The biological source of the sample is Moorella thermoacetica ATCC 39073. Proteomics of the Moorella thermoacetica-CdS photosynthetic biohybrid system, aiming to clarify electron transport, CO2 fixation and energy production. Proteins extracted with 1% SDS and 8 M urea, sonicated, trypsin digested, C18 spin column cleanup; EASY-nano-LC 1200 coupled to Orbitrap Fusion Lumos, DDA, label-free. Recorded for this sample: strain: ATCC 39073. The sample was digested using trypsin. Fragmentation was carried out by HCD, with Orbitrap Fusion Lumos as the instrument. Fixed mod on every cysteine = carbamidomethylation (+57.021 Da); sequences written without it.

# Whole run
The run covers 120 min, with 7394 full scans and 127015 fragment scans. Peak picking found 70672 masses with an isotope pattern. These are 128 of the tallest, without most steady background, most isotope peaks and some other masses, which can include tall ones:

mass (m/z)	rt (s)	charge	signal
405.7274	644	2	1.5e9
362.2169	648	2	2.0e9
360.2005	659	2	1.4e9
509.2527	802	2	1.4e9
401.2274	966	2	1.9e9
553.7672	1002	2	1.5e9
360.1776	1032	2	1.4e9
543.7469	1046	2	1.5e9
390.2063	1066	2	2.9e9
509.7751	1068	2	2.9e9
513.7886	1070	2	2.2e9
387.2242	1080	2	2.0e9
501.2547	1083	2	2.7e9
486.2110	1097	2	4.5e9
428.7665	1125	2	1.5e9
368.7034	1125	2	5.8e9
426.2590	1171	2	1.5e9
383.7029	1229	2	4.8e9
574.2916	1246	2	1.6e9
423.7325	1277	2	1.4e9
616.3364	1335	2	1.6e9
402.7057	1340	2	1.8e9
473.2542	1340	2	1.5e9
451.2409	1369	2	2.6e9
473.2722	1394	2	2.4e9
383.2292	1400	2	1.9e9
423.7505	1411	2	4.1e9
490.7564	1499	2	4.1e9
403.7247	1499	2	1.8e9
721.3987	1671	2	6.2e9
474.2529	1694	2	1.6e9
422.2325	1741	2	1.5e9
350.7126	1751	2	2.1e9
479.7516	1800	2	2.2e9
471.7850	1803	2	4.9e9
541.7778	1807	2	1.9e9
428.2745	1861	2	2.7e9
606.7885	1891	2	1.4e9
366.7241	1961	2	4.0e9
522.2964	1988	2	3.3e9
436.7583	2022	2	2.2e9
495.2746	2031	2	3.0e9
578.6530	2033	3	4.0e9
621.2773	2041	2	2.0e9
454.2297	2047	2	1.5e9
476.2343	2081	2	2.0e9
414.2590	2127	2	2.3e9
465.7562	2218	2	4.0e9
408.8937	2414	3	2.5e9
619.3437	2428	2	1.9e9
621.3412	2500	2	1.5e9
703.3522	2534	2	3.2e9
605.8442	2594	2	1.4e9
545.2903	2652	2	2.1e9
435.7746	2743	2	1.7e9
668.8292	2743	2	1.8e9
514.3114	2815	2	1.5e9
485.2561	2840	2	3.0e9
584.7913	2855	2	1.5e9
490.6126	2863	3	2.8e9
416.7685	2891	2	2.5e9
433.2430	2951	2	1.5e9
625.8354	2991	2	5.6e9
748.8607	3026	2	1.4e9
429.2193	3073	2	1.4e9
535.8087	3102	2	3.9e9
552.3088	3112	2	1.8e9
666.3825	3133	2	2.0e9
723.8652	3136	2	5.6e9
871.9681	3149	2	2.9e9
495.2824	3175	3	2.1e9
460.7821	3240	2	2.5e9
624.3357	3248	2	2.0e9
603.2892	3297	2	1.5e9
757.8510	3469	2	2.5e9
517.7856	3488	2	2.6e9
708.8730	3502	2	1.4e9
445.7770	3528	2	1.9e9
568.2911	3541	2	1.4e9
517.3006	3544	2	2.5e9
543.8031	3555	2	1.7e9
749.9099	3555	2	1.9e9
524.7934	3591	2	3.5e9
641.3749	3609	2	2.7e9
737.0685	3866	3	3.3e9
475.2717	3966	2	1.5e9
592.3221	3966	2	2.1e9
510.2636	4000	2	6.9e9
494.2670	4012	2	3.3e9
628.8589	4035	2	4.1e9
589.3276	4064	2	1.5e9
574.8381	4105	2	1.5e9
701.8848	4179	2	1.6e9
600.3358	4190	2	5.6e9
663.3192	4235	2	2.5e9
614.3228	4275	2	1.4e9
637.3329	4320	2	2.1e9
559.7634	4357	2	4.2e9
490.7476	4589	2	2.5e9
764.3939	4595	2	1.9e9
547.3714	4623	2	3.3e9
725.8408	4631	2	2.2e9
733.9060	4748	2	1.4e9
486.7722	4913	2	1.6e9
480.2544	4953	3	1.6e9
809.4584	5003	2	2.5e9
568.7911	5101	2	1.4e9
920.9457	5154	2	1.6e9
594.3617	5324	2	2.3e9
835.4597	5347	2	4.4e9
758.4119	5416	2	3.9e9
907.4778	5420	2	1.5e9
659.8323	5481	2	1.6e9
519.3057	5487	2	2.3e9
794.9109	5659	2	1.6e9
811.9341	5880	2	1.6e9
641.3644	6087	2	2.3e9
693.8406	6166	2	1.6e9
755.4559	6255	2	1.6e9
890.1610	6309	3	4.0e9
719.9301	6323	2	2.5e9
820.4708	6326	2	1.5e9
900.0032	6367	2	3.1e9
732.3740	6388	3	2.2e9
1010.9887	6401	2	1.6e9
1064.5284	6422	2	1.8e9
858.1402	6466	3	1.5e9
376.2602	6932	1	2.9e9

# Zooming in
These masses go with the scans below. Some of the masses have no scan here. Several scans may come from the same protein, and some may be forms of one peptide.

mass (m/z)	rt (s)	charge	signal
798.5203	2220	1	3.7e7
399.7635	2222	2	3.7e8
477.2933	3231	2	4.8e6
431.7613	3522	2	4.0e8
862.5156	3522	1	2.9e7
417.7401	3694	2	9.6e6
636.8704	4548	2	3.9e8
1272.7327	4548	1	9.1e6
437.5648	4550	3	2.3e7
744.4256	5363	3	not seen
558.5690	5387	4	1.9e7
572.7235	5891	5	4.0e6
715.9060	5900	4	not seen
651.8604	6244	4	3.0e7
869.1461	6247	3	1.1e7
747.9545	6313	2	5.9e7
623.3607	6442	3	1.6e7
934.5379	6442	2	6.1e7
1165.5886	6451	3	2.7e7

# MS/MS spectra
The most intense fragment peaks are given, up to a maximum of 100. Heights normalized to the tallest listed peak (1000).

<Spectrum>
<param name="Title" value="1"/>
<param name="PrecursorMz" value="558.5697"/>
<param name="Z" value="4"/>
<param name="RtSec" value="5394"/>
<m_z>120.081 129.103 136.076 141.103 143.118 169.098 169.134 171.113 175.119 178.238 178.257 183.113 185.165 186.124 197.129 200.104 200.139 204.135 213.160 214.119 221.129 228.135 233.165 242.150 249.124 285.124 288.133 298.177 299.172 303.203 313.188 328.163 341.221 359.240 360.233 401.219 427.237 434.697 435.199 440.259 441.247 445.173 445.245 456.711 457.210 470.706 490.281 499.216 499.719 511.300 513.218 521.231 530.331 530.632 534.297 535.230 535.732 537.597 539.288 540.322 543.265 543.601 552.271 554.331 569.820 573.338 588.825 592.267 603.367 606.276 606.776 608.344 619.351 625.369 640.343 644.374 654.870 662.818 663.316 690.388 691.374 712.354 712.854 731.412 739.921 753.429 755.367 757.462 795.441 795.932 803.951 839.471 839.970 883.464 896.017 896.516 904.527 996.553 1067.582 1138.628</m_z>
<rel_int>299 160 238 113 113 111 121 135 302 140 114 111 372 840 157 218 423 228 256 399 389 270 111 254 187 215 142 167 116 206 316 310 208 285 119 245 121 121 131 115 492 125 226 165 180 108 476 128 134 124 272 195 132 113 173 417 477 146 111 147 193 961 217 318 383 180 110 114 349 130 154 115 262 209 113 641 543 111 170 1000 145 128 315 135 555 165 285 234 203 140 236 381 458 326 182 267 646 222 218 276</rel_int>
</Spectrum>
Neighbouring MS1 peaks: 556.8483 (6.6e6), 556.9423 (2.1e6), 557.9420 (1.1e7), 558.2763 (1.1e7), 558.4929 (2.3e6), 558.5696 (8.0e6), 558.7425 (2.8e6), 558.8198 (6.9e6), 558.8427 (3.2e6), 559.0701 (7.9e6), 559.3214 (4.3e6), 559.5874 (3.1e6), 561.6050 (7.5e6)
Best hit: NVNLLAQVAAVAALKDEAHVGK (confidence 99%)
Source protein: Histidinol-phosphate aminotransferase (hisC, Q2RL44)
Identified fragments: 204.135: y(2), 303.203: y(3), 440.259: y(4), 511.300: y(5), 640.343: y(6), 755.367: y(7), 883.464: y(8), 996.553: y(9), 1067.582: y(10), 534.297: y(10)²⁺, 1138.628: y(11), 569.820: y(11)²⁺, 619.351: y(12)²⁺, 654.870: y(13)²⁺, 690.388: y(14)²⁺, 739.921: y(15)²⁺, 803.951: y(16)²⁺, 839.471: y(17)²⁺, 896.017: y(18)²⁺, 214.119: b(2), 328.163: b(3), 441.247: b(4), 554.331: b(5), 625.369: b(6), 753.429: b(7), 129.103: y(1)-H2O, 731.412: y(15)-NH3²⁺, 795.441: y(16)-NH3²⁺, 608.344: b(6)-NH3, 186.124: a(2), 242.150: internal VAA, 299.172: internal AQV, 313.188: internal LAQ, 341.221: internal NLL, 839.970: y(17)²⁺ M+1, 896.516: y(18)²⁺ M+1

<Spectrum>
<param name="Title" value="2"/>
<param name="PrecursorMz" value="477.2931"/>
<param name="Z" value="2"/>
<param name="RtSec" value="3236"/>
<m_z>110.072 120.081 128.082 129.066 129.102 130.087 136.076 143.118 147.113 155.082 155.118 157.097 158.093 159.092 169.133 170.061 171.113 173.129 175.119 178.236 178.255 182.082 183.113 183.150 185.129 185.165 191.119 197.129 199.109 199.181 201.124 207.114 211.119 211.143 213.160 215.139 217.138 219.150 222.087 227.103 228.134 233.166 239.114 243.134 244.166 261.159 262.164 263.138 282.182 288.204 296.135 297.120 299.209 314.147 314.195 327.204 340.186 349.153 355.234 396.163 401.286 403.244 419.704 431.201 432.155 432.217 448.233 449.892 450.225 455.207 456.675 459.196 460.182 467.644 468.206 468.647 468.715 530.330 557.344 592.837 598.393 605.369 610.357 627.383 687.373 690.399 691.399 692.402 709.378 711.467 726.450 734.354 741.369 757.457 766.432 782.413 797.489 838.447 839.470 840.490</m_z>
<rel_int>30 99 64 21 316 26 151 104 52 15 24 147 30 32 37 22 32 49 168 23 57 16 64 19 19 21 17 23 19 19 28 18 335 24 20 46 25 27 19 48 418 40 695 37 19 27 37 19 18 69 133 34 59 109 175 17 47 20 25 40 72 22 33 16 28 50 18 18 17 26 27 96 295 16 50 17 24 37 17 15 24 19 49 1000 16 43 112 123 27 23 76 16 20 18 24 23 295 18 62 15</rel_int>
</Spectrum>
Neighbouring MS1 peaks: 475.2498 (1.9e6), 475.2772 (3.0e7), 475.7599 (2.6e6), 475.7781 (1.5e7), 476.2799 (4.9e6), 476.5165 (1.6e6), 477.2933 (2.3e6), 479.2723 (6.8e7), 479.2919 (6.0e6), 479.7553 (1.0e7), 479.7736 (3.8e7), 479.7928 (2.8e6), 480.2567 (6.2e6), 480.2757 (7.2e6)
Best hit: GVAVPEIIR (confidence 99%)
Source protein: Histidinol-phosphate aminotransferase (hisC, Q2RL44)
Identified fragments: 175.119: y(1), 288.204: y(2), 401.286: y(3), 530.330: y(4), 627.383: y(5), 314.195: y(5)²⁺, 726.450: y(6), 797.489: y(7), 157.097: b(2), 228.134: b(3), 327.204: b(4), 158.093: y(1)-NH3, 610.357: y(5)-NH3, 129.102: a(2), 299.209: a(4), 340.186: internal PEI

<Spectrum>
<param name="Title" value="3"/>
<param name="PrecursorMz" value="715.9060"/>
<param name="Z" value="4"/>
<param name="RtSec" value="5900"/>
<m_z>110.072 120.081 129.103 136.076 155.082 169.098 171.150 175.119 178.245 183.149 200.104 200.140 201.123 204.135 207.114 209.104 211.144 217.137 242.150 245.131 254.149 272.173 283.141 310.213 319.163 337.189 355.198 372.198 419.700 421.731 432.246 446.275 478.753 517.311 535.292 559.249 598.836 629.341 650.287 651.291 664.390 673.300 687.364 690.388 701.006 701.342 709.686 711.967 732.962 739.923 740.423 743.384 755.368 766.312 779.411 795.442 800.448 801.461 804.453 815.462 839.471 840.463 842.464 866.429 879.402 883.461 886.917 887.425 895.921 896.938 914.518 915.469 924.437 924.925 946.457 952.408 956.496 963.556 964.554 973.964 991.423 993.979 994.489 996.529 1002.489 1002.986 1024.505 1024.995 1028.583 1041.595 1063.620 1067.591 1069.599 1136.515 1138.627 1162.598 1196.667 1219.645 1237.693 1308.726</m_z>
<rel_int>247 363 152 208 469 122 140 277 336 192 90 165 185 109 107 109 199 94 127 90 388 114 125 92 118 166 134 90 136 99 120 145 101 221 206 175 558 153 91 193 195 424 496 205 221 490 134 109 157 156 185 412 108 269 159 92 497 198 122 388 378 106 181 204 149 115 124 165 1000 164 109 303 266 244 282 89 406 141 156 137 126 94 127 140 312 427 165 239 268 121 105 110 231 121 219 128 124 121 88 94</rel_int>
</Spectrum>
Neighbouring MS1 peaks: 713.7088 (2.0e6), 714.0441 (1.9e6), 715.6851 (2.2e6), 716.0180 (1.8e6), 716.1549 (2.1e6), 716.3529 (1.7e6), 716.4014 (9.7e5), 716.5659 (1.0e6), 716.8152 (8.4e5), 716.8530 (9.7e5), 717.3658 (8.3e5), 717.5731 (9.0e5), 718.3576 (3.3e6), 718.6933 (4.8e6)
Best hit: VREPFNVNLLAQVAAVAALKDEAHVGK isolated at M+1 (confidence 99%)
Source protein: Histidinol-phosphate aminotransferase (hisC, Q2RL44)
Identified fragments: 204.135: y(2), 755.368: y(7), 883.461: y(8), 1067.591: y(10), 1138.627: y(11), 1237.693: y(12), 1308.726: y(13), 690.388: y(14)²⁺, 739.923: y(15)²⁺, 839.471: y(17)²⁺, 629.341: b(5), 743.384: b(6), 372.198: b(6)²⁺, 842.464: b(7), 421.731: b(7)²⁺, 956.496: b(8), 478.753: b(8)²⁺, 535.292: b(9)²⁺, 129.103: y(1)-H2O, 866.429: y(8)-NH3, 795.442: y(16)-NH3²⁺, 120.081: b(2)-NH3²⁺, 242.150: internal VAA, 110.072: imm. H, 740.423: y(15)²⁺ M+1

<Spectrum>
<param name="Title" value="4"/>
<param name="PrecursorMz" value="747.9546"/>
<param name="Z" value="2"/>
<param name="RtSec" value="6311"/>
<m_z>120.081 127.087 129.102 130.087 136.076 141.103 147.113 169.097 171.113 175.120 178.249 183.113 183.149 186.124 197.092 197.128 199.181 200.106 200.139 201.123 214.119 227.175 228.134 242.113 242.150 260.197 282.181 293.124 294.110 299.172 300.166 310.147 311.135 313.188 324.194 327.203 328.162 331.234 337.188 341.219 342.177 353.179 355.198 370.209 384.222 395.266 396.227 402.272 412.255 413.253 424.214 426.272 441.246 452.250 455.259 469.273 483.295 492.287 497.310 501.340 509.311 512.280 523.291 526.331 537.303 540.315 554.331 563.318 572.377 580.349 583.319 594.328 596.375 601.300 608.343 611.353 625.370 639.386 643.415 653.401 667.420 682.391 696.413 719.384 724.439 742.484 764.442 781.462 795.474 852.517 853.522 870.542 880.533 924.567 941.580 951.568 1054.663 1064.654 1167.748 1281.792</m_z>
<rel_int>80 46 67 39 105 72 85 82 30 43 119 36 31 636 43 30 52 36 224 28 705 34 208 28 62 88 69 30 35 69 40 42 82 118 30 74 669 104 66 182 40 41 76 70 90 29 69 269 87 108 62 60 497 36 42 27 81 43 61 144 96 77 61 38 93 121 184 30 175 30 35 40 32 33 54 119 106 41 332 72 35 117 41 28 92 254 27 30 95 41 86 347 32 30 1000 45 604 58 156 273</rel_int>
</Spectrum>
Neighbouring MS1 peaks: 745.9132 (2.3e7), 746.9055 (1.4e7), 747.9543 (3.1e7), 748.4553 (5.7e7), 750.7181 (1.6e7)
Compared with scan 1, the neutral mass is about 736.36 Da lighter. Recurring here: scan 1's b(2), b(3), b(4), b(5) and b(6). Moved by the same mass: scan 1's y(8) to 147.113 (y(1) here), y(9) to 260.197 (y(2) here), y(10) to 331.234 (y(3) here), y(11) to 402.272 (y(4) here).
Best hit: NVNLLAQVAAVAALK (confidence 99%)
Source protein: Histidinol-phosphate aminotransferase (hisC, Q2RL44)
Identified fragments: 147.113: y(1), 260.197: y(2), 331.234: y(3), 402.272: y(4), 501.340: y(5), 572.377: y(6), 643.415: y(7), 742.484: y(8), 870.542: y(9), 941.580: y(10), 1054.663: y(11), 1167.748: y(12), 1281.792: y(13), 214.119: b(2), 328.162: b(3), 441.246: b(4), 554.331: b(5), 625.370: b(6), 129.102: y(1)-H2O, 130.087: y(1)-NH3, 853.522: y(9)-NH3, 197.092: b(2)-NH3, 311.135: b(3)-NH3, 537.303: b(5)-NH3, 608.343: b(6)-NH3, 186.124: a(2), 300.166: a(3), 413.253: a(4), 171.113: internal VA, 199.181: internal LL-CO, 200.139: internal NL-CO, 227.175: internal LL, 228.134: internal NL, 242.150: internal VAA, 299.172: internal AQV, 313.188: internal LAQ, 327.203: internal VNL, 341.219: internal NLL, 370.209: internal AQVA, 412.255: internal NLLA, 426.272: internal LLAQ

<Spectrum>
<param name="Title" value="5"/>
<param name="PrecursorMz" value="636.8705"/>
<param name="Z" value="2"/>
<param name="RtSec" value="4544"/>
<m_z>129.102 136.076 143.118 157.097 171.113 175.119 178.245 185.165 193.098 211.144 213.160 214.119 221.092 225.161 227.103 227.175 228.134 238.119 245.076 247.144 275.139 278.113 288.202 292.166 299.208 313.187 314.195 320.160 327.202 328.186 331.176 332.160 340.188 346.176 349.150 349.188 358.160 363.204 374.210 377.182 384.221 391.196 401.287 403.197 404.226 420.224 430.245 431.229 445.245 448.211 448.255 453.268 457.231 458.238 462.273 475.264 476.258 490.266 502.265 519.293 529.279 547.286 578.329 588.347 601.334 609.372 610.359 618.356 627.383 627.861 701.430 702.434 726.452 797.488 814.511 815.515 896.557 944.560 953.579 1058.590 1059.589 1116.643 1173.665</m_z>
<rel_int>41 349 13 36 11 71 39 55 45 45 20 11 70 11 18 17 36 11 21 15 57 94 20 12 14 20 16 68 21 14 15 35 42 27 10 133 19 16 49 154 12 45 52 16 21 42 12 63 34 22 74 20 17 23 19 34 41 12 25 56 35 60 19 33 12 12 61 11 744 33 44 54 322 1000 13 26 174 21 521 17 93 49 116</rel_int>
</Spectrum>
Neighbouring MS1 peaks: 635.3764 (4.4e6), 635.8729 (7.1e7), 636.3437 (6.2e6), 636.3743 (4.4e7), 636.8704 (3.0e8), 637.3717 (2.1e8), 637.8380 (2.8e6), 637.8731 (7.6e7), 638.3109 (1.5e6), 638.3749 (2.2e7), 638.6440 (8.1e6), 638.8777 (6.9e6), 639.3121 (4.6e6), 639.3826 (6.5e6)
Relative to scan 2, this peptide measures about 319.15 Da heavier. Shared peaks include that scan's y(1), y(2), y(3), y(5), y(6) and y(7). Shifted by that mass: that scan's b(3) to 547.286 (b(6) here).
Best hit: VGYGVAVPEIIR (confidence 99%)
Source protein: Histidinol-phosphate aminotransferase (hisC, Q2RL44)
Identified fragments: 175.119: y(1), 288.202: y(2), 401.287: y(3), 627.383: y(5), 726.452: y(6), 797.488: y(7), 896.557: y(8), 953.579: y(9), 1116.643: y(10), 1173.665: y(11), 157.097: b(2), 320.160: b(3), 377.182: b(4), 547.286: b(6), 609.372: y(5)-H2O, 610.359: y(5)-NH3, 578.329: y(11)-H2O²⁺, 458.238: b(5)-H2O, 529.279: b(6)-H2O, 129.102: a(2), 292.166: a(3), 349.188: a(4), 519.293: a(6), 627.861: prec-H2O²⁺, 143.118: internal VA-CO, 171.113: internal VA, 193.098: internal GY-CO, 221.092: internal GY, 227.103: internal PE, 227.175: internal II, 228.134: internal GVA, 278.113: internal GYG, 327.202: internal GVAV, 340.188: internal PEI, 391.196: internal YGVA, 453.268: internal PEII, 136.076: imm. Y
Looks chimeric with: LVDEILLAGTAR [z=2] - 213.160: b(2), 328.186: b(3), 404.226: y(4), 457.231: b(4), 475.264: y(5), 588.347: y(6), 701.430: y(7), 814.511: y(8), 1058.590: y(10)

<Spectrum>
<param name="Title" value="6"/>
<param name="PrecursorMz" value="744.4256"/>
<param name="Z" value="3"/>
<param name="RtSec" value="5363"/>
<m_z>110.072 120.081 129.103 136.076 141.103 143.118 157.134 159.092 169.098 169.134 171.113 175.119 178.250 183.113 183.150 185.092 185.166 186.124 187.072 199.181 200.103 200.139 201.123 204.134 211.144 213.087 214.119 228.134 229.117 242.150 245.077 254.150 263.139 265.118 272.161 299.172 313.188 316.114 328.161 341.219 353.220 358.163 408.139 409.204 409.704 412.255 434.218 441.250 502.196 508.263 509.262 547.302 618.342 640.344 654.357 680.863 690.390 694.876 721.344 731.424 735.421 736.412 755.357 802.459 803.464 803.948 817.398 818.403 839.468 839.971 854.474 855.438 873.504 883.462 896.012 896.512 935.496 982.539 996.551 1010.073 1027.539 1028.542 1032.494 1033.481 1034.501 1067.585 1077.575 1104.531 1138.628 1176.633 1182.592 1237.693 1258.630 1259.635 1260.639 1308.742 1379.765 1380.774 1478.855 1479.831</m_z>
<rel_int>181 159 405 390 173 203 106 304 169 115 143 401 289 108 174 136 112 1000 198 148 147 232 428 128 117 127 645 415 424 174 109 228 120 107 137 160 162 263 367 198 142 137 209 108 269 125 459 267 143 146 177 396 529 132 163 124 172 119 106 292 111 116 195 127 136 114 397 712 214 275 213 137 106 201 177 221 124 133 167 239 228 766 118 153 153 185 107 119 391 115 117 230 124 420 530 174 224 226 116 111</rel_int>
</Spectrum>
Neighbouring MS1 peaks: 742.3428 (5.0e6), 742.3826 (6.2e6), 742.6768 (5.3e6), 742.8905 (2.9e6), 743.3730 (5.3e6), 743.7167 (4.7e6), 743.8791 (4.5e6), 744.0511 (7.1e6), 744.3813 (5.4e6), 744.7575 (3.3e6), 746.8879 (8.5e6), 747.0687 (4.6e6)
The same neutral mass as scan 1, in a different charge state. Shared peaks include that scan's y(8), y(9), y(10), y(11), y(14)²⁺, y(16)²⁺, y(17)²⁺ and y(18)²⁺.
Best hit: NVNLLAQVAAVAALKDEAHVGK (confidence 99%)
Source protein: Histidinol-phosphate aminotransferase (hisC, Q2RL44)
Identified fragments: 204.134: y(2), 640.344: y(6), 755.357: y(7), 883.462: y(8), 996.551: y(9), 1067.585: y(10), 1138.628: y(11), 1237.693: y(12), 1308.742: y(13), 1379.765: y(14), 690.390: y(14)²⁺, 1478.855: y(15), 803.948: y(16)²⁺, 839.468: y(17)²⁺, 896.012: y(18)²⁺, 214.119: b(2), 328.161: b(3), 441.250: b(4), 896.512: b(18)²⁺, 129.103: y(1)-H2O, 735.421: b(7)-H2O, 736.412: b(7)-NH3, 186.124: a(2), 242.150: internal VAA, 299.172: internal AQV, 313.188: internal LAQ, 316.114: internal DEA, 341.219: internal NLL, 412.255: internal NLLA, 110.072: imm. H, 839.971: y(17)²⁺ M+1, 1380.774: y(14) M+1

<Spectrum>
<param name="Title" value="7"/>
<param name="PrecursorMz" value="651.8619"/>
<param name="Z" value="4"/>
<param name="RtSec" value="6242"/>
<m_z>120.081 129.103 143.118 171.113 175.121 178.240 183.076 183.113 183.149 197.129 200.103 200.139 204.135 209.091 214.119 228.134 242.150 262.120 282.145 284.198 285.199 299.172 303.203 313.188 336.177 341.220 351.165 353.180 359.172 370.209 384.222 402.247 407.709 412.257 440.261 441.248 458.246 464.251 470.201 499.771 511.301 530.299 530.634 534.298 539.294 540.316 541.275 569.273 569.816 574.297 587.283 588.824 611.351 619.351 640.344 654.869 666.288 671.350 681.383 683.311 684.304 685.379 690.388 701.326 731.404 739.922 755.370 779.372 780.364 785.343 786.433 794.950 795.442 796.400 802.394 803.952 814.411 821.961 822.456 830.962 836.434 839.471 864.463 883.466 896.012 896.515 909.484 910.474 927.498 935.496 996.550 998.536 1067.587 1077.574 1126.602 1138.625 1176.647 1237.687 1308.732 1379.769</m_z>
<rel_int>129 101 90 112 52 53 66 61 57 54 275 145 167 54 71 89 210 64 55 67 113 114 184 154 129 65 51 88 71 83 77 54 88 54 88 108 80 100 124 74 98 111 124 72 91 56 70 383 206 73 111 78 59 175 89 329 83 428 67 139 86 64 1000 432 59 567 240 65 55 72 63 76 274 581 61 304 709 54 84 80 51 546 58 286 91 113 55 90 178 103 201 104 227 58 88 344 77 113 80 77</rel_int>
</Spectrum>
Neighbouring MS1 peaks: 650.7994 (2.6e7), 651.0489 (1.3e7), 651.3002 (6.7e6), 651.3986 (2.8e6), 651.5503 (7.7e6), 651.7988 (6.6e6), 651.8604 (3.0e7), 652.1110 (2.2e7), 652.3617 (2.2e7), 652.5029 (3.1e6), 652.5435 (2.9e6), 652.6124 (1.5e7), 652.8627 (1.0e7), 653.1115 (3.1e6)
Compared with scan 6, this peptide measures about 373.16 Da heavier. Recurring here: that scan's y(11), y(12), y(13), y(14), y(14)²⁺, y(16)²⁺, y(17)²⁺ and y(18)²⁺. Shifted by that mass: that scan's b(2) to 587.283 (b(5) here), b(3) to 701.326 (b(6) here), b(4) to 814.411 (b(7) here).
Best hit: EPFNVNLLAQVAAVAALKDEAHVGK (confidence 99%)
Source protein: Histidinol-phosphate aminotransferase (hisC, Q2RL44)
Identified fragments: 204.135: y(2), 303.203: y(3), 440.261: y(4), 511.301: y(5), 640.344: y(6), 214.119: y(6)³⁺, 755.370: y(7), 883.466: y(8), 996.550: y(9), 1067.587: y(10), 534.298: y(10)²⁺, 1138.625: y(11), 569.816: y(11)²⁺, 1237.687: y(12), 619.351: y(12)²⁺, 1308.732: y(13), 654.869: y(13)²⁺, 1379.769: y(14), 690.388: y(14)²⁺, 739.922: y(15)²⁺, 803.952: y(16)²⁺, 839.471: y(17)²⁺, 896.012: y(18)²⁺, 587.283: b(5), 701.326: b(6), 814.411: b(7), 927.498: b(8), 998.536: b(9), 1126.602: b(10), 129.103: y(1)-H2O, 681.383: y(14)-H2O²⁺, 731.404: y(15)-NH3²⁺, 794.950: y(16)-H2O²⁺, 795.442: y(16)-NH3²⁺, 830.962: y(17)-NH3²⁺, 209.091: b(2)-H2O, 470.201: b(4)-H2O, 569.273: b(5)-H2O, 683.311: b(6)-H2O, 684.304: b(6)-NH3, 796.400: b(7)-H2O, 909.484: b(8)-H2O, 910.474: b(8)-NH3, 143.118: internal VA-CO, 171.113: internal VA, 200.103: internal AQ, 200.139: internal NL-CO, 228.134: internal NL, 242.150: internal VAA, 262.120: internal FN, 299.172: internal AQV, 313.188: internal LAQ, 341.220: internal NLL, 359.172: internal PFN, 370.209: internal AQVA, 412.257: internal NLLA, 441.248: internal NVNL, 120.081: imm. F, 896.515: y(18)²⁺ M+1

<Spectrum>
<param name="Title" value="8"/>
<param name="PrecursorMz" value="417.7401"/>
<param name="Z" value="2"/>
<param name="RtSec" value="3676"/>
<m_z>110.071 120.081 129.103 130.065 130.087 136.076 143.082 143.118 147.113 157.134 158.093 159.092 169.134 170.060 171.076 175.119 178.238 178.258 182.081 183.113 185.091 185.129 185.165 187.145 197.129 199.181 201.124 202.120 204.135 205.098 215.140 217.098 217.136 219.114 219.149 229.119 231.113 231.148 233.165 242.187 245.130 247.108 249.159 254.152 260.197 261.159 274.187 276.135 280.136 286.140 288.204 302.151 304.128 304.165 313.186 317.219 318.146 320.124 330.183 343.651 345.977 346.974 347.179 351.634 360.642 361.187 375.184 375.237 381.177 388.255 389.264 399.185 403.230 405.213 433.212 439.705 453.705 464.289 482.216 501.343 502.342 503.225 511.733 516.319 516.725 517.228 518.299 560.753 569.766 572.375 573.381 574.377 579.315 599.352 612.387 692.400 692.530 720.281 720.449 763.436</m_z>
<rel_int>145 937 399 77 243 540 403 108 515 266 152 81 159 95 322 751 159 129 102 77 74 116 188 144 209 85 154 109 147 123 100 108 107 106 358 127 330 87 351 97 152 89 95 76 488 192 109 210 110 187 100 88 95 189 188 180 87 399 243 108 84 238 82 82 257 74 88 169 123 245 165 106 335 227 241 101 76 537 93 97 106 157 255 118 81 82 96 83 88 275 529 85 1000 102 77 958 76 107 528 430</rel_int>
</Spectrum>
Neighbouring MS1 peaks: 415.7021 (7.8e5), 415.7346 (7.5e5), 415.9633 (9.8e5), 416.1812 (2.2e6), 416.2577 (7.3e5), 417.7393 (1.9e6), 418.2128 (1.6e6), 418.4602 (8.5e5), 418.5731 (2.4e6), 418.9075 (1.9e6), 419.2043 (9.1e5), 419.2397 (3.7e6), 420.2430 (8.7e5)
Best hit: AALDGFLK (confidence 99%)
Source protein: Histidinol-phosphate aminotransferase (hisC, Q2RL44)
Identified fragments: 147.113: y(1), 260.197: y(2), 464.289: y(4), 579.315: y(5), 692.400: y(6), 763.436: y(7), 143.082: b(2), 129.103: y(1)-H2O, 130.087: y(1)-NH3, 242.187: y(2)-H2O, 286.140: internal LDG, 320.124: internal DGF, 433.212: internal LDGF, 120.081: imm. F

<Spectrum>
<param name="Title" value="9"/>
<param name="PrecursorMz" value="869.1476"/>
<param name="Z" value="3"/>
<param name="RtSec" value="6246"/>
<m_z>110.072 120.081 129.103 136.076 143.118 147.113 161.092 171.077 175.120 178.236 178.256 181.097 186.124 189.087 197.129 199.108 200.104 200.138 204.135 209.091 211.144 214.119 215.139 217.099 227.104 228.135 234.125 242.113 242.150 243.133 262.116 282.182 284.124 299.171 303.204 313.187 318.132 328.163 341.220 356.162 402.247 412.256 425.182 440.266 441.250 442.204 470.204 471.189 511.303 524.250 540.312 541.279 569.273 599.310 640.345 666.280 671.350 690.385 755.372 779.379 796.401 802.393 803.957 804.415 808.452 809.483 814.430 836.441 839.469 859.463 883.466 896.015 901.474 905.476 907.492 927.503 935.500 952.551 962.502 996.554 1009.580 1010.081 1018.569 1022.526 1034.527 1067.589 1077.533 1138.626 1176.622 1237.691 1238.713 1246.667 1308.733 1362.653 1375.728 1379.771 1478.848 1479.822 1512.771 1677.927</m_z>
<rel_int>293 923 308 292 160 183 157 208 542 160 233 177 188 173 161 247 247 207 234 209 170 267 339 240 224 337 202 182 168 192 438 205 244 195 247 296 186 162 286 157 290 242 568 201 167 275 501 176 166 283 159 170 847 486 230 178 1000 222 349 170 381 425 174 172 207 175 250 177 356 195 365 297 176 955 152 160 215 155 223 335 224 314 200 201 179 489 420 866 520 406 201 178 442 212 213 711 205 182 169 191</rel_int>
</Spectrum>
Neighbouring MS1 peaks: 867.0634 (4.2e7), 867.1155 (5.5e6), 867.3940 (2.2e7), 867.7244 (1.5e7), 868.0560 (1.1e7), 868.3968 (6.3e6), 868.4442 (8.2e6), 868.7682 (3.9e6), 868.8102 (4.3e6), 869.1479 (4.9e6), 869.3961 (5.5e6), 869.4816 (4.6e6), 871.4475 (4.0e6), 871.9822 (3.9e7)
Best hit: EPFNVNLLAQVAAVAALKDEAHVGK isolated at M+1 (confidence 99%)
Source protein: Histidinol-phosphate aminotransferase (hisC, Q2RL44)
Identified fragments: 147.113: y(1), 204.135: y(2), 303.204: y(3), 440.266: y(4), 511.303: y(5), 640.345: y(6), 755.372: y(7), 883.466: y(8), 996.554: y(9), 1067.589: y(10), 1138.626: y(11), 1237.691: y(12), 1308.733: y(13), 1379.771: y(14), 690.385: y(14)²⁺, 1478.848: y(15), 803.957: y(16)²⁺, 1677.927: y(17), 839.469: y(17)²⁺, 896.015: y(18)²⁺, 952.551: y(19)²⁺, 1009.580: y(20)²⁺, 227.104: b(2), 927.503: b(8), 129.103: y(1)-H2O, 186.124: y(2)-H2O, 209.091: b(2)-H2O, 356.162: b(3)-H2O, 470.204: b(4)-H2O, 471.189: b(4)-NH3, 569.273: b(5)-H2O, 796.401: b(7)-H2O, 199.108: a(2), 242.150: internal VAA, 299.171: internal AQV, 313.187: internal LAQ, 328.163: internal NVN, 341.220: internal NLL, 412.256: internal NLLA, 441.250: internal NVNL, 110.072: imm. H, 120.081: imm. F, 1010.081: y(20)²⁺ M+1

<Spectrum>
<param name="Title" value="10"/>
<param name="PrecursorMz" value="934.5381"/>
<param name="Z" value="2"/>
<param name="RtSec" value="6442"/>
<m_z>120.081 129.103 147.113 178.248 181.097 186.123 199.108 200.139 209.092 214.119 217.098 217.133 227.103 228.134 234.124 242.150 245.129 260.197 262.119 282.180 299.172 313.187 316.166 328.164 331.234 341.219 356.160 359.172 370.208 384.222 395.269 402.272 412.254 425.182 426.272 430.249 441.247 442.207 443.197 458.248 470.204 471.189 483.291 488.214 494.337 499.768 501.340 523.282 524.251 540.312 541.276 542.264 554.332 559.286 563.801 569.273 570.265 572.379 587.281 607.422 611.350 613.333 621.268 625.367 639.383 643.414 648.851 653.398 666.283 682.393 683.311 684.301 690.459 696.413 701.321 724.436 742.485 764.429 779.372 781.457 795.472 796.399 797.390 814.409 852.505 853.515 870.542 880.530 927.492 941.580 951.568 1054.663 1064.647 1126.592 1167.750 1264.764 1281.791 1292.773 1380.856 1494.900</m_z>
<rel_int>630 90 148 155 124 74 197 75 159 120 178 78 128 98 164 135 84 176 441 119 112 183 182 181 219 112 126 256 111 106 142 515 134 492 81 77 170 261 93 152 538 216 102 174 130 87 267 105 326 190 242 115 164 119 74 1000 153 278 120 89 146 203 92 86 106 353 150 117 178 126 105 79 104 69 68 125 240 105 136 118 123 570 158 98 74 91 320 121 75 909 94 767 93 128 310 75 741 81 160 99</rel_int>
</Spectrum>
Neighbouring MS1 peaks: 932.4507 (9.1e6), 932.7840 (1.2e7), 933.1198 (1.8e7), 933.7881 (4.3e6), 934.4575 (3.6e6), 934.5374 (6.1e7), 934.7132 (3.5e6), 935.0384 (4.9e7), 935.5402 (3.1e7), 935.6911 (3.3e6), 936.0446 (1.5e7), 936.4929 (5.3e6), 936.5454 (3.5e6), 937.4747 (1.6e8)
Compared with scan 4, this peptide measures about 373.17 Da heavier. Recurring here: that scan's y(6), y(7), y(8), y(9), y(10), y(11), y(12) and y(13). Moved by the same mass: that scan's b(2) to 587.281 (b(5) here), b(3) to 701.321 (b(6) here), b(4) to 814.409 (b(7) here), b(5) to 927.492 (b(8) here).
Best hit: EPFNVNLLAQVAAVAALK (confidence 99%)
Source protein: Histidinol-phosphate aminotransferase (hisC, Q2RL44)
Identified fragments: 147.113: y(1), 260.197: y(2), 331.234: y(3), 402.272: y(4), 501.340: y(5), 572.379: y(6), 643.414: y(7), 742.485: y(8), 870.542: y(9), 941.580: y(10), 1054.663: y(11), 1167.750: y(12), 1281.791: y(13), 1380.856: y(14), 1494.900: y(15), 227.103: b(2), 488.214: b(4), 587.281: b(5), 701.321: b(6), 814.409: b(7), 927.492: b(8), 1126.592: b(10), 129.103: y(1)-H2O, 853.515: y(9)-NH3, 1264.764: y(13)-NH3, 209.092: b(2)-H2O, 356.160: b(3)-H2O, 470.204: b(4)-H2O, 471.189: b(4)-NH3, 569.273: b(5)-H2O, 683.311: b(6)-H2O, 684.301: b(6)-NH3, 796.399: b(7)-H2O, 797.390: b(7)-NH3, 199.108: a(2), 559.286: a(5), 186.123: internal NV-CO, 200.139: internal NL-CO, 214.119: internal NV, 217.133: internal PF-CO, 228.134: internal NL, 234.124: internal FN-CO, 242.150: internal VAA, 245.129: internal PF, 262.119: internal FN, 299.172: internal AQV, 313.187: internal LAQ, 328.164: internal NVN, 341.219: internal NLL, 359.172: internal PFN, 370.208: internal AQVA, 412.254: internal NLLA, 426.272: internal LLAQ, 441.247: internal NVNL, 120.081: imm. F

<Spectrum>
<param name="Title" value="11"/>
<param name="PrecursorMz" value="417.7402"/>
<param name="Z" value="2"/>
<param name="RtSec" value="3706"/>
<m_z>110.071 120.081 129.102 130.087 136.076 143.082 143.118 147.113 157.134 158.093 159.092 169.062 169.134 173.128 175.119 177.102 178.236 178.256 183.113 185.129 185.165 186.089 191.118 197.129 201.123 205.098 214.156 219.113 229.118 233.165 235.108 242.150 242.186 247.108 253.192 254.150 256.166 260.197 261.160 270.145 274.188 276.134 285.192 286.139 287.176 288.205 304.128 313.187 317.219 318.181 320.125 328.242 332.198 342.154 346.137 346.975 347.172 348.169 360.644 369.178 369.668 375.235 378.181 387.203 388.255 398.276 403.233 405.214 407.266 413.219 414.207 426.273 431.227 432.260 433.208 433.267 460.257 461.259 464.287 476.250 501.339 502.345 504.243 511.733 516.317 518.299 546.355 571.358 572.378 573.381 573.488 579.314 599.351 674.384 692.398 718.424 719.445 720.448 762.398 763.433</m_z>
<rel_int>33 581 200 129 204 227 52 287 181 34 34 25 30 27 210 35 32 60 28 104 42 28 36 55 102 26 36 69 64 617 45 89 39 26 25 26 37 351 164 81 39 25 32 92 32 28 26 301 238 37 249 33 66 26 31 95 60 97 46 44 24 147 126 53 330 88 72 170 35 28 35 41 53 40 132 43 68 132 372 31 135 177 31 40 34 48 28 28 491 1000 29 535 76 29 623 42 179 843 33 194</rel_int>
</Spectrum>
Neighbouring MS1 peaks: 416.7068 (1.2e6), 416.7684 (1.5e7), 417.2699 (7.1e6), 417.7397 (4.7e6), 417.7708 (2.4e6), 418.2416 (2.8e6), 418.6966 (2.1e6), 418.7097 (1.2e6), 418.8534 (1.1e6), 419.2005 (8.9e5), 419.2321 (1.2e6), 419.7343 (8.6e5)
Same precursor as scan 8. Recurring here: scan 8's b(2), y(1), y(2), y(4), y(5), y(6) and y(7).
Best hit: AALDGFLK (confidence 99%)
Source protein: Histidinol-phosphate aminotransferase (hisC, Q2RL44)
Identified fragments: 147.113: y(1), 260.197: y(2), 407.266: y(3), 464.287: y(4), 579.314: y(5), 692.398: y(6), 763.433: y(7), 143.082: b(2), 256.166: b(3), 129.102: y(1)-H2O, 130.087: y(1)-NH3, 242.186: y(2)-H2O, 674.384: y(6)-H2O, 286.139: internal LDG, 318.181: internal GFL, 320.125: internal DGF, 433.208: internal LDGF, 120.081: imm. F

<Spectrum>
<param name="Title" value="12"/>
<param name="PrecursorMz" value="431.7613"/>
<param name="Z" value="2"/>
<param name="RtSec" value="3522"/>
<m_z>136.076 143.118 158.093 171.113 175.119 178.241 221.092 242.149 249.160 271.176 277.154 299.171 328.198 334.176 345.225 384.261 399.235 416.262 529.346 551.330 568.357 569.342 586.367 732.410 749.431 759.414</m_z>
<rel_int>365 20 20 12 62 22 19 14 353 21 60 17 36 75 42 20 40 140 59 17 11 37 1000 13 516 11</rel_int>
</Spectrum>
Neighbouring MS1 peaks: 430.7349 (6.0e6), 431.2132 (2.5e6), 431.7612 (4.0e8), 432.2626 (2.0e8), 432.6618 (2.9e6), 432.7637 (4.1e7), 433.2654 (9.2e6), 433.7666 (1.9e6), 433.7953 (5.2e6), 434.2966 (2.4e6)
Best hit: IYGLAGLR (confidence 99%)
Source protein: Histidinol-phosphate aminotransferase (hisC, Q2RL44)
Identified fragments: 175.119: y(1), 345.225: y(3), 416.262: y(4), 529.346: y(5), 586.367: y(6), 749.431: y(7), 277.154: b(2), 334.176: b(3), 158.093: y(1)-NH3, 271.176: y(2)-NH3, 328.198: y(3)-NH3, 399.235: y(4)-NH3, 569.342: y(6)-NH3, 732.410: y(7)-NH3, 249.160: a(2), 143.118: internal GL-CO, 171.113: internal GL, 221.092: internal YG, 242.149: internal GLA, 299.171: internal GLAG, 136.076: imm. Y

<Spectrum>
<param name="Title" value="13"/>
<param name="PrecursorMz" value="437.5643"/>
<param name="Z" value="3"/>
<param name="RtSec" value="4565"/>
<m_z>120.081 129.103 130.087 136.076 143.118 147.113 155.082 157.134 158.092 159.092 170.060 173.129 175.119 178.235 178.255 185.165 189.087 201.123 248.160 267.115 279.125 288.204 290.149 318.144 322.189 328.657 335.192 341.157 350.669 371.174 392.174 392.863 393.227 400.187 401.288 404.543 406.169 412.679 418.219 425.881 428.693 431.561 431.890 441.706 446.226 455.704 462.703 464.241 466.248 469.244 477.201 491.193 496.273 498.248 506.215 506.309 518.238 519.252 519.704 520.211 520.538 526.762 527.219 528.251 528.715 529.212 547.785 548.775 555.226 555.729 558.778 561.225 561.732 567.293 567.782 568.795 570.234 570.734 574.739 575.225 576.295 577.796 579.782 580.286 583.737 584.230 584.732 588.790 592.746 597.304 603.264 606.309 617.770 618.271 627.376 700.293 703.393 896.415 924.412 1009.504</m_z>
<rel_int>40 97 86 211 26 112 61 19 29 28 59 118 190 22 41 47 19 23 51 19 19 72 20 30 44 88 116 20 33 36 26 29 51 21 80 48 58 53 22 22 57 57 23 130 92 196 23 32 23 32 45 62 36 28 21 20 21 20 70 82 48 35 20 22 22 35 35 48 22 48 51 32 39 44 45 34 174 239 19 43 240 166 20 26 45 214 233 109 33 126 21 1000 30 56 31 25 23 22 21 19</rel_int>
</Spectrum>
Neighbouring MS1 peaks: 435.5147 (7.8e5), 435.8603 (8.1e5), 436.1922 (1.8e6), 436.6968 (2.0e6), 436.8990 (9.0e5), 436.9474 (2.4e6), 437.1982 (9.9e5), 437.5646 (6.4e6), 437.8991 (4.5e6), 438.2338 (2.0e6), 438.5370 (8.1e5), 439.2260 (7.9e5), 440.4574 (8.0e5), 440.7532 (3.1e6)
Relative to scan 5, this peptide measures about 37.94 Da heavier. The peaks in common include scan 5's y(1), y(2) and y(3).
Best hit: VGYGVAVPEIIR, carrying a calcium ion in place of two protons (+37.947 Da) at an undetermined site (confidence 90%)
Source protein: Histidinol-phosphate aminotransferase (hisC, Q2RL44)
Identified fragments: 175.119: y(1), 288.204: y(2), 401.288: y(3), 418.219: y(7)²⁺, 577.796: y(10)²⁺, 606.309: y(11)²⁺, 404.543: y(11)³⁺, 158.092: y(1)-NH3, 568.795: y(10)-H2O²⁺, 597.304: y(11)-H2O²⁺, 129.103: a(2), 431.561: prec-H2O³⁺, 431.890: prec-NH3³⁺, 477.201: internal VPE[+37.9469]I, 136.076: imm. Y

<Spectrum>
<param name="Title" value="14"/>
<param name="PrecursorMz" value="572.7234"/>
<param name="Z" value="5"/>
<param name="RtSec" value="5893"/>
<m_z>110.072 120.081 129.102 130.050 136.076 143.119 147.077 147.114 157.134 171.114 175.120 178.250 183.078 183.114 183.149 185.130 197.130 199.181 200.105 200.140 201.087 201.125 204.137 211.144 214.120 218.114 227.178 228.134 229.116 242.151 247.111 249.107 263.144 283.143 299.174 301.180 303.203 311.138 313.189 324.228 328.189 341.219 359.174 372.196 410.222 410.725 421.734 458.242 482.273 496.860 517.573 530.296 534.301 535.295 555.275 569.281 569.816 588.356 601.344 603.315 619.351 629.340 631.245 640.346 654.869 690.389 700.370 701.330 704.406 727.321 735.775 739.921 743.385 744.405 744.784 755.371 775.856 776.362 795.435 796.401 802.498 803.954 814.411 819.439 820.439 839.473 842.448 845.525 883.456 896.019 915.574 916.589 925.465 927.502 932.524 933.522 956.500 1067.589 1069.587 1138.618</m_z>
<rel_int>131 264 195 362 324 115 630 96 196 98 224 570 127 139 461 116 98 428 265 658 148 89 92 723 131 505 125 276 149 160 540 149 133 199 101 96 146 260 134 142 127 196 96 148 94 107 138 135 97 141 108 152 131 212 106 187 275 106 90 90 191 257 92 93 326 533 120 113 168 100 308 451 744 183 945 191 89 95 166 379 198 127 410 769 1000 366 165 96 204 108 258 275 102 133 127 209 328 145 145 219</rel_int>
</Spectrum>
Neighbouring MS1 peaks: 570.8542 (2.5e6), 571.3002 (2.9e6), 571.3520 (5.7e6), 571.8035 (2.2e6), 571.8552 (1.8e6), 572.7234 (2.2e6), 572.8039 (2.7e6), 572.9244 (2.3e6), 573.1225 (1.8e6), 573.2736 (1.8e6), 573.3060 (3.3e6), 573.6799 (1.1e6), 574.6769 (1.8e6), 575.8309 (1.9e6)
Against scan 7, this peptide measures about 255.16 Da heavier. Shared peaks include that scan's y(11)²⁺, y(12)²⁺, y(13)²⁺, y(14)²⁺, y(15)²⁺, y(16)²⁺, y(17)²⁺ and y(18)²⁺. Moved by the same mass: scan 7's b(5) to 842.448 (b(7) here), b(6) to 956.500 (b(8) here), b(7) to 1069.587 (b(9) here).
Best hit: VREPFNVNLLAQVAAVAALKDEAHVGK (confidence 99%)
Source protein: Histidinol-phosphate aminotransferase (hisC, Q2RL44)
Identified fragments: 147.114: y(1), 204.137: y(2), 303.203: y(3), 640.346: y(6), 214.120: y(6)³⁺, 755.371: y(7), 883.456: y(8), 1067.589: y(10), 534.301: y(10)²⁺, 1138.618: y(11), 569.816: y(11)²⁺, 619.351: y(12)²⁺, 654.869: y(13)²⁺, 690.389: y(14)²⁺, 739.921: y(15)²⁺, 803.954: y(16)²⁺, 839.473: y(17)²⁺, 896.019: y(18)²⁺, 482.273: b(4), 629.340: b(5), 743.385: b(6), 372.196: b(6)²⁺, 842.448: b(7), 421.734: b(7)²⁺, 956.500: b(8), 1069.587: b(9), 535.295: b(9)²⁺, 932.524: b(18)²⁺, 129.102: y(1)-H2O, 795.435: y(16)-NH3²⁺, 120.081: b(2)-NH3²⁺, 601.344: a(5), 242.151: internal VAA, 299.174: internal AQV, 313.189: internal LAQ, 341.219: internal NLL, 359.174: internal PFN, 458.242: internal PFNV, 110.072: imm. H

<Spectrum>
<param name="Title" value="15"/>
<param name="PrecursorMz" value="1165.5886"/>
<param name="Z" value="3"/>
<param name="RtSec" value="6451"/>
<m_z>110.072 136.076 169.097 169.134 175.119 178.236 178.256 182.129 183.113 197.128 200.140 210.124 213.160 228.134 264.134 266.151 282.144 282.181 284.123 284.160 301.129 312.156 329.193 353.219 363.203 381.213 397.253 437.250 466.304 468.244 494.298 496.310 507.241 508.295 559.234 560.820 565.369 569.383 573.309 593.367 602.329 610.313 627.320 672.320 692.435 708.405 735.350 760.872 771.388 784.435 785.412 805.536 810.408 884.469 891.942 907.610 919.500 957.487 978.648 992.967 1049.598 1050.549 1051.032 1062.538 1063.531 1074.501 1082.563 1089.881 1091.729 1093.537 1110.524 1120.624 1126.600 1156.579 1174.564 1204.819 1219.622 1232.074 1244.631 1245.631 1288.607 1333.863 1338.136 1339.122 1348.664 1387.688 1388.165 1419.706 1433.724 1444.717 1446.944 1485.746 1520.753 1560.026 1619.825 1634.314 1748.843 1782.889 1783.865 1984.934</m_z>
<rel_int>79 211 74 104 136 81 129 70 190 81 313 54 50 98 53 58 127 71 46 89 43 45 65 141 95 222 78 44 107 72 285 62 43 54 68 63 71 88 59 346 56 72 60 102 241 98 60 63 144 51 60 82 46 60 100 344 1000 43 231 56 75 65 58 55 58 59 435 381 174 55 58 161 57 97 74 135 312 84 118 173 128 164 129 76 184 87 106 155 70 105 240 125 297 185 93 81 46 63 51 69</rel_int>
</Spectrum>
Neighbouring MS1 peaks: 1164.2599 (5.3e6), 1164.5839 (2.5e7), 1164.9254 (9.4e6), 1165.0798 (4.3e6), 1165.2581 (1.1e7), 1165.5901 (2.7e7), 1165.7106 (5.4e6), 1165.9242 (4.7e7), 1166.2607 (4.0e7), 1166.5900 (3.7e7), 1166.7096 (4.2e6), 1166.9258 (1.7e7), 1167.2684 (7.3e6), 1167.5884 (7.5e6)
Best hit: QVPPSVLVVLDEAYSDYVTAEHYPNSLAYVR (confidence 98%)
Source protein: Histidinol-phosphate aminotransferase (hisC, Q2RL44)
Identified fragments: 175.119: y(1), 437.250: y(3), 508.295: y(4), 708.405: y(6), 919.500: y(8), 1082.563: y(9), 1219.622: y(10), 610.313: y(10)²⁺, 1348.664: y(11), 1419.706: y(12), 1520.753: y(13), 760.872: y(13)²⁺, 1619.825: y(14), 810.408: y(14)²⁺, 1782.889: y(15), 891.942: y(15)²⁺, 1984.934: y(17), 992.967: y(17)²⁺, 1074.501: y(18)²⁺, 1174.564: y(20)²⁺, 1232.074: y(21)²⁺, 1338.136: y(23)²⁺, 1387.688: y(24)²⁺, 1634.314: y(29)²⁺, 1089.881: y(29)³⁺, 228.134: b(2), 210.124: b(2)-H2O, 1485.746: b(27)-NH3²⁺, 200.140: a(2), 264.134: internal PPS-H2O, 266.151: internal PSV-H2O, 282.144: internal PPS, 284.160: internal PSV, 381.213: internal VPPS, 494.298: internal PPSVL, 496.310: internal PSVLV, 593.367: internal PPSVLV, 110.072: imm. H, 136.076: imm. Y

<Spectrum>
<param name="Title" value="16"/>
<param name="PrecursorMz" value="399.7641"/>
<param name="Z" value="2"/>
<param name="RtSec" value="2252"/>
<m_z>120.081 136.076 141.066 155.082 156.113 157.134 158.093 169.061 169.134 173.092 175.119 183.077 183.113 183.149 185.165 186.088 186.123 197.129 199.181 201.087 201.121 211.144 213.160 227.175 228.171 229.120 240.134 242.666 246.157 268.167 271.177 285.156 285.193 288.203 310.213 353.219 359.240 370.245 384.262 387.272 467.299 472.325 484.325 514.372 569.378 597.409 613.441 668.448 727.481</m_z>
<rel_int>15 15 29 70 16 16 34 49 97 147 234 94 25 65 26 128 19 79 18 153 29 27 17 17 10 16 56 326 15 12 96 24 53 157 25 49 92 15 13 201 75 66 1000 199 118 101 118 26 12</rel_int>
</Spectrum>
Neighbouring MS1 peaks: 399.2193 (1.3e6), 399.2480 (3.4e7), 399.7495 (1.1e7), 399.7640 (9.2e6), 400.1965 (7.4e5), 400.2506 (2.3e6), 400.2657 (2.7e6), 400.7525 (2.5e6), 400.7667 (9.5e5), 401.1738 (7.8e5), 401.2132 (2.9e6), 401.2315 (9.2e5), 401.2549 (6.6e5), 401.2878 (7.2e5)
Best hit: ANVIILR (confidence 99%)
Source protein: Histidinol-phosphate aminotransferase (hisC, Q2RL44)
Identified fragments: 175.119: y(1), 288.203: y(2), 514.372: y(4), 613.441: y(5), 727.481: y(6), 186.088: b(2), 285.156: b(3), 271.177: y(2)-NH3, 384.262: y(3)-NH3, 169.061: b(2)-NH3, 158.093: a(2)
Looks chimeric with: EALPVIR [z=2] - 201.087: b(2), 387.272: y(3), 484.325: y(4), 597.409: y(5), 668.448: y(6)

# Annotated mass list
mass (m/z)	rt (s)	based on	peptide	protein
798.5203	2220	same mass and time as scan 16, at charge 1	ANVIILR	hisC
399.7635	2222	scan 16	ANVIILR	hisC
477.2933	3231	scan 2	GVAVPEIIR	hisC
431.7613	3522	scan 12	IYGLAGLR	hisC
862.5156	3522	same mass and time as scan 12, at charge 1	IYGLAGLR	hisC
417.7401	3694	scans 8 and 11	AALDGFLK	hisC
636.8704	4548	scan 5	VGYGVAVPEIIR	hisC
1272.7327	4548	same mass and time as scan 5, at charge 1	VGYGVAVPEIIR	hisC
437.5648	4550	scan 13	VGYGVAVPEIIR with a calcium ion in place of two protons (+37.947 Da) (unlocalised)	hisC
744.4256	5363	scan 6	NVNLLAQVAAVAALKDEAHVGK	hisC
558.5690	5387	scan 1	NVNLLAQVAAVAALKDEAHVGK	hisC
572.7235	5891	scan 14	VREPFNVNLLAQVAAVAALKDEAHVGK	hisC
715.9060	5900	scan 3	VREPFNVNLLAQVAAVAALKDEAHVGK isolated at M+1	hisC
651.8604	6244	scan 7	EPFNVNLLAQVAAVAALKDEAHVGK	hisC
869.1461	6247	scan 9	EPFNVNLLAQVAAVAALKDEAHVGK isolated at M+1	hisC
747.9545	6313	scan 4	NVNLLAQVAAVAALK	hisC
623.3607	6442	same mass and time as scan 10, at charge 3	EPFNVNLLAQVAAVAALK	hisC
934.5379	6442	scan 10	EPFNVNLLAQVAAVAALK	hisC
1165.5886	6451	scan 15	QVPPSVLVVLDEAYSDYVTAEHYPNSLAYVR	hisC

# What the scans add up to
- Scans 1, 2, 3, 4, 5, 6, 7, 8, 9, 10, 11, 12, 13, 14, 15 and 16: 11 peptides of Histidinol-phosphate aminotransferase (hisC, Q2RL44). These scans cover residues 196-234, 238-244, 249-268 and 273-299 of its 386 residues.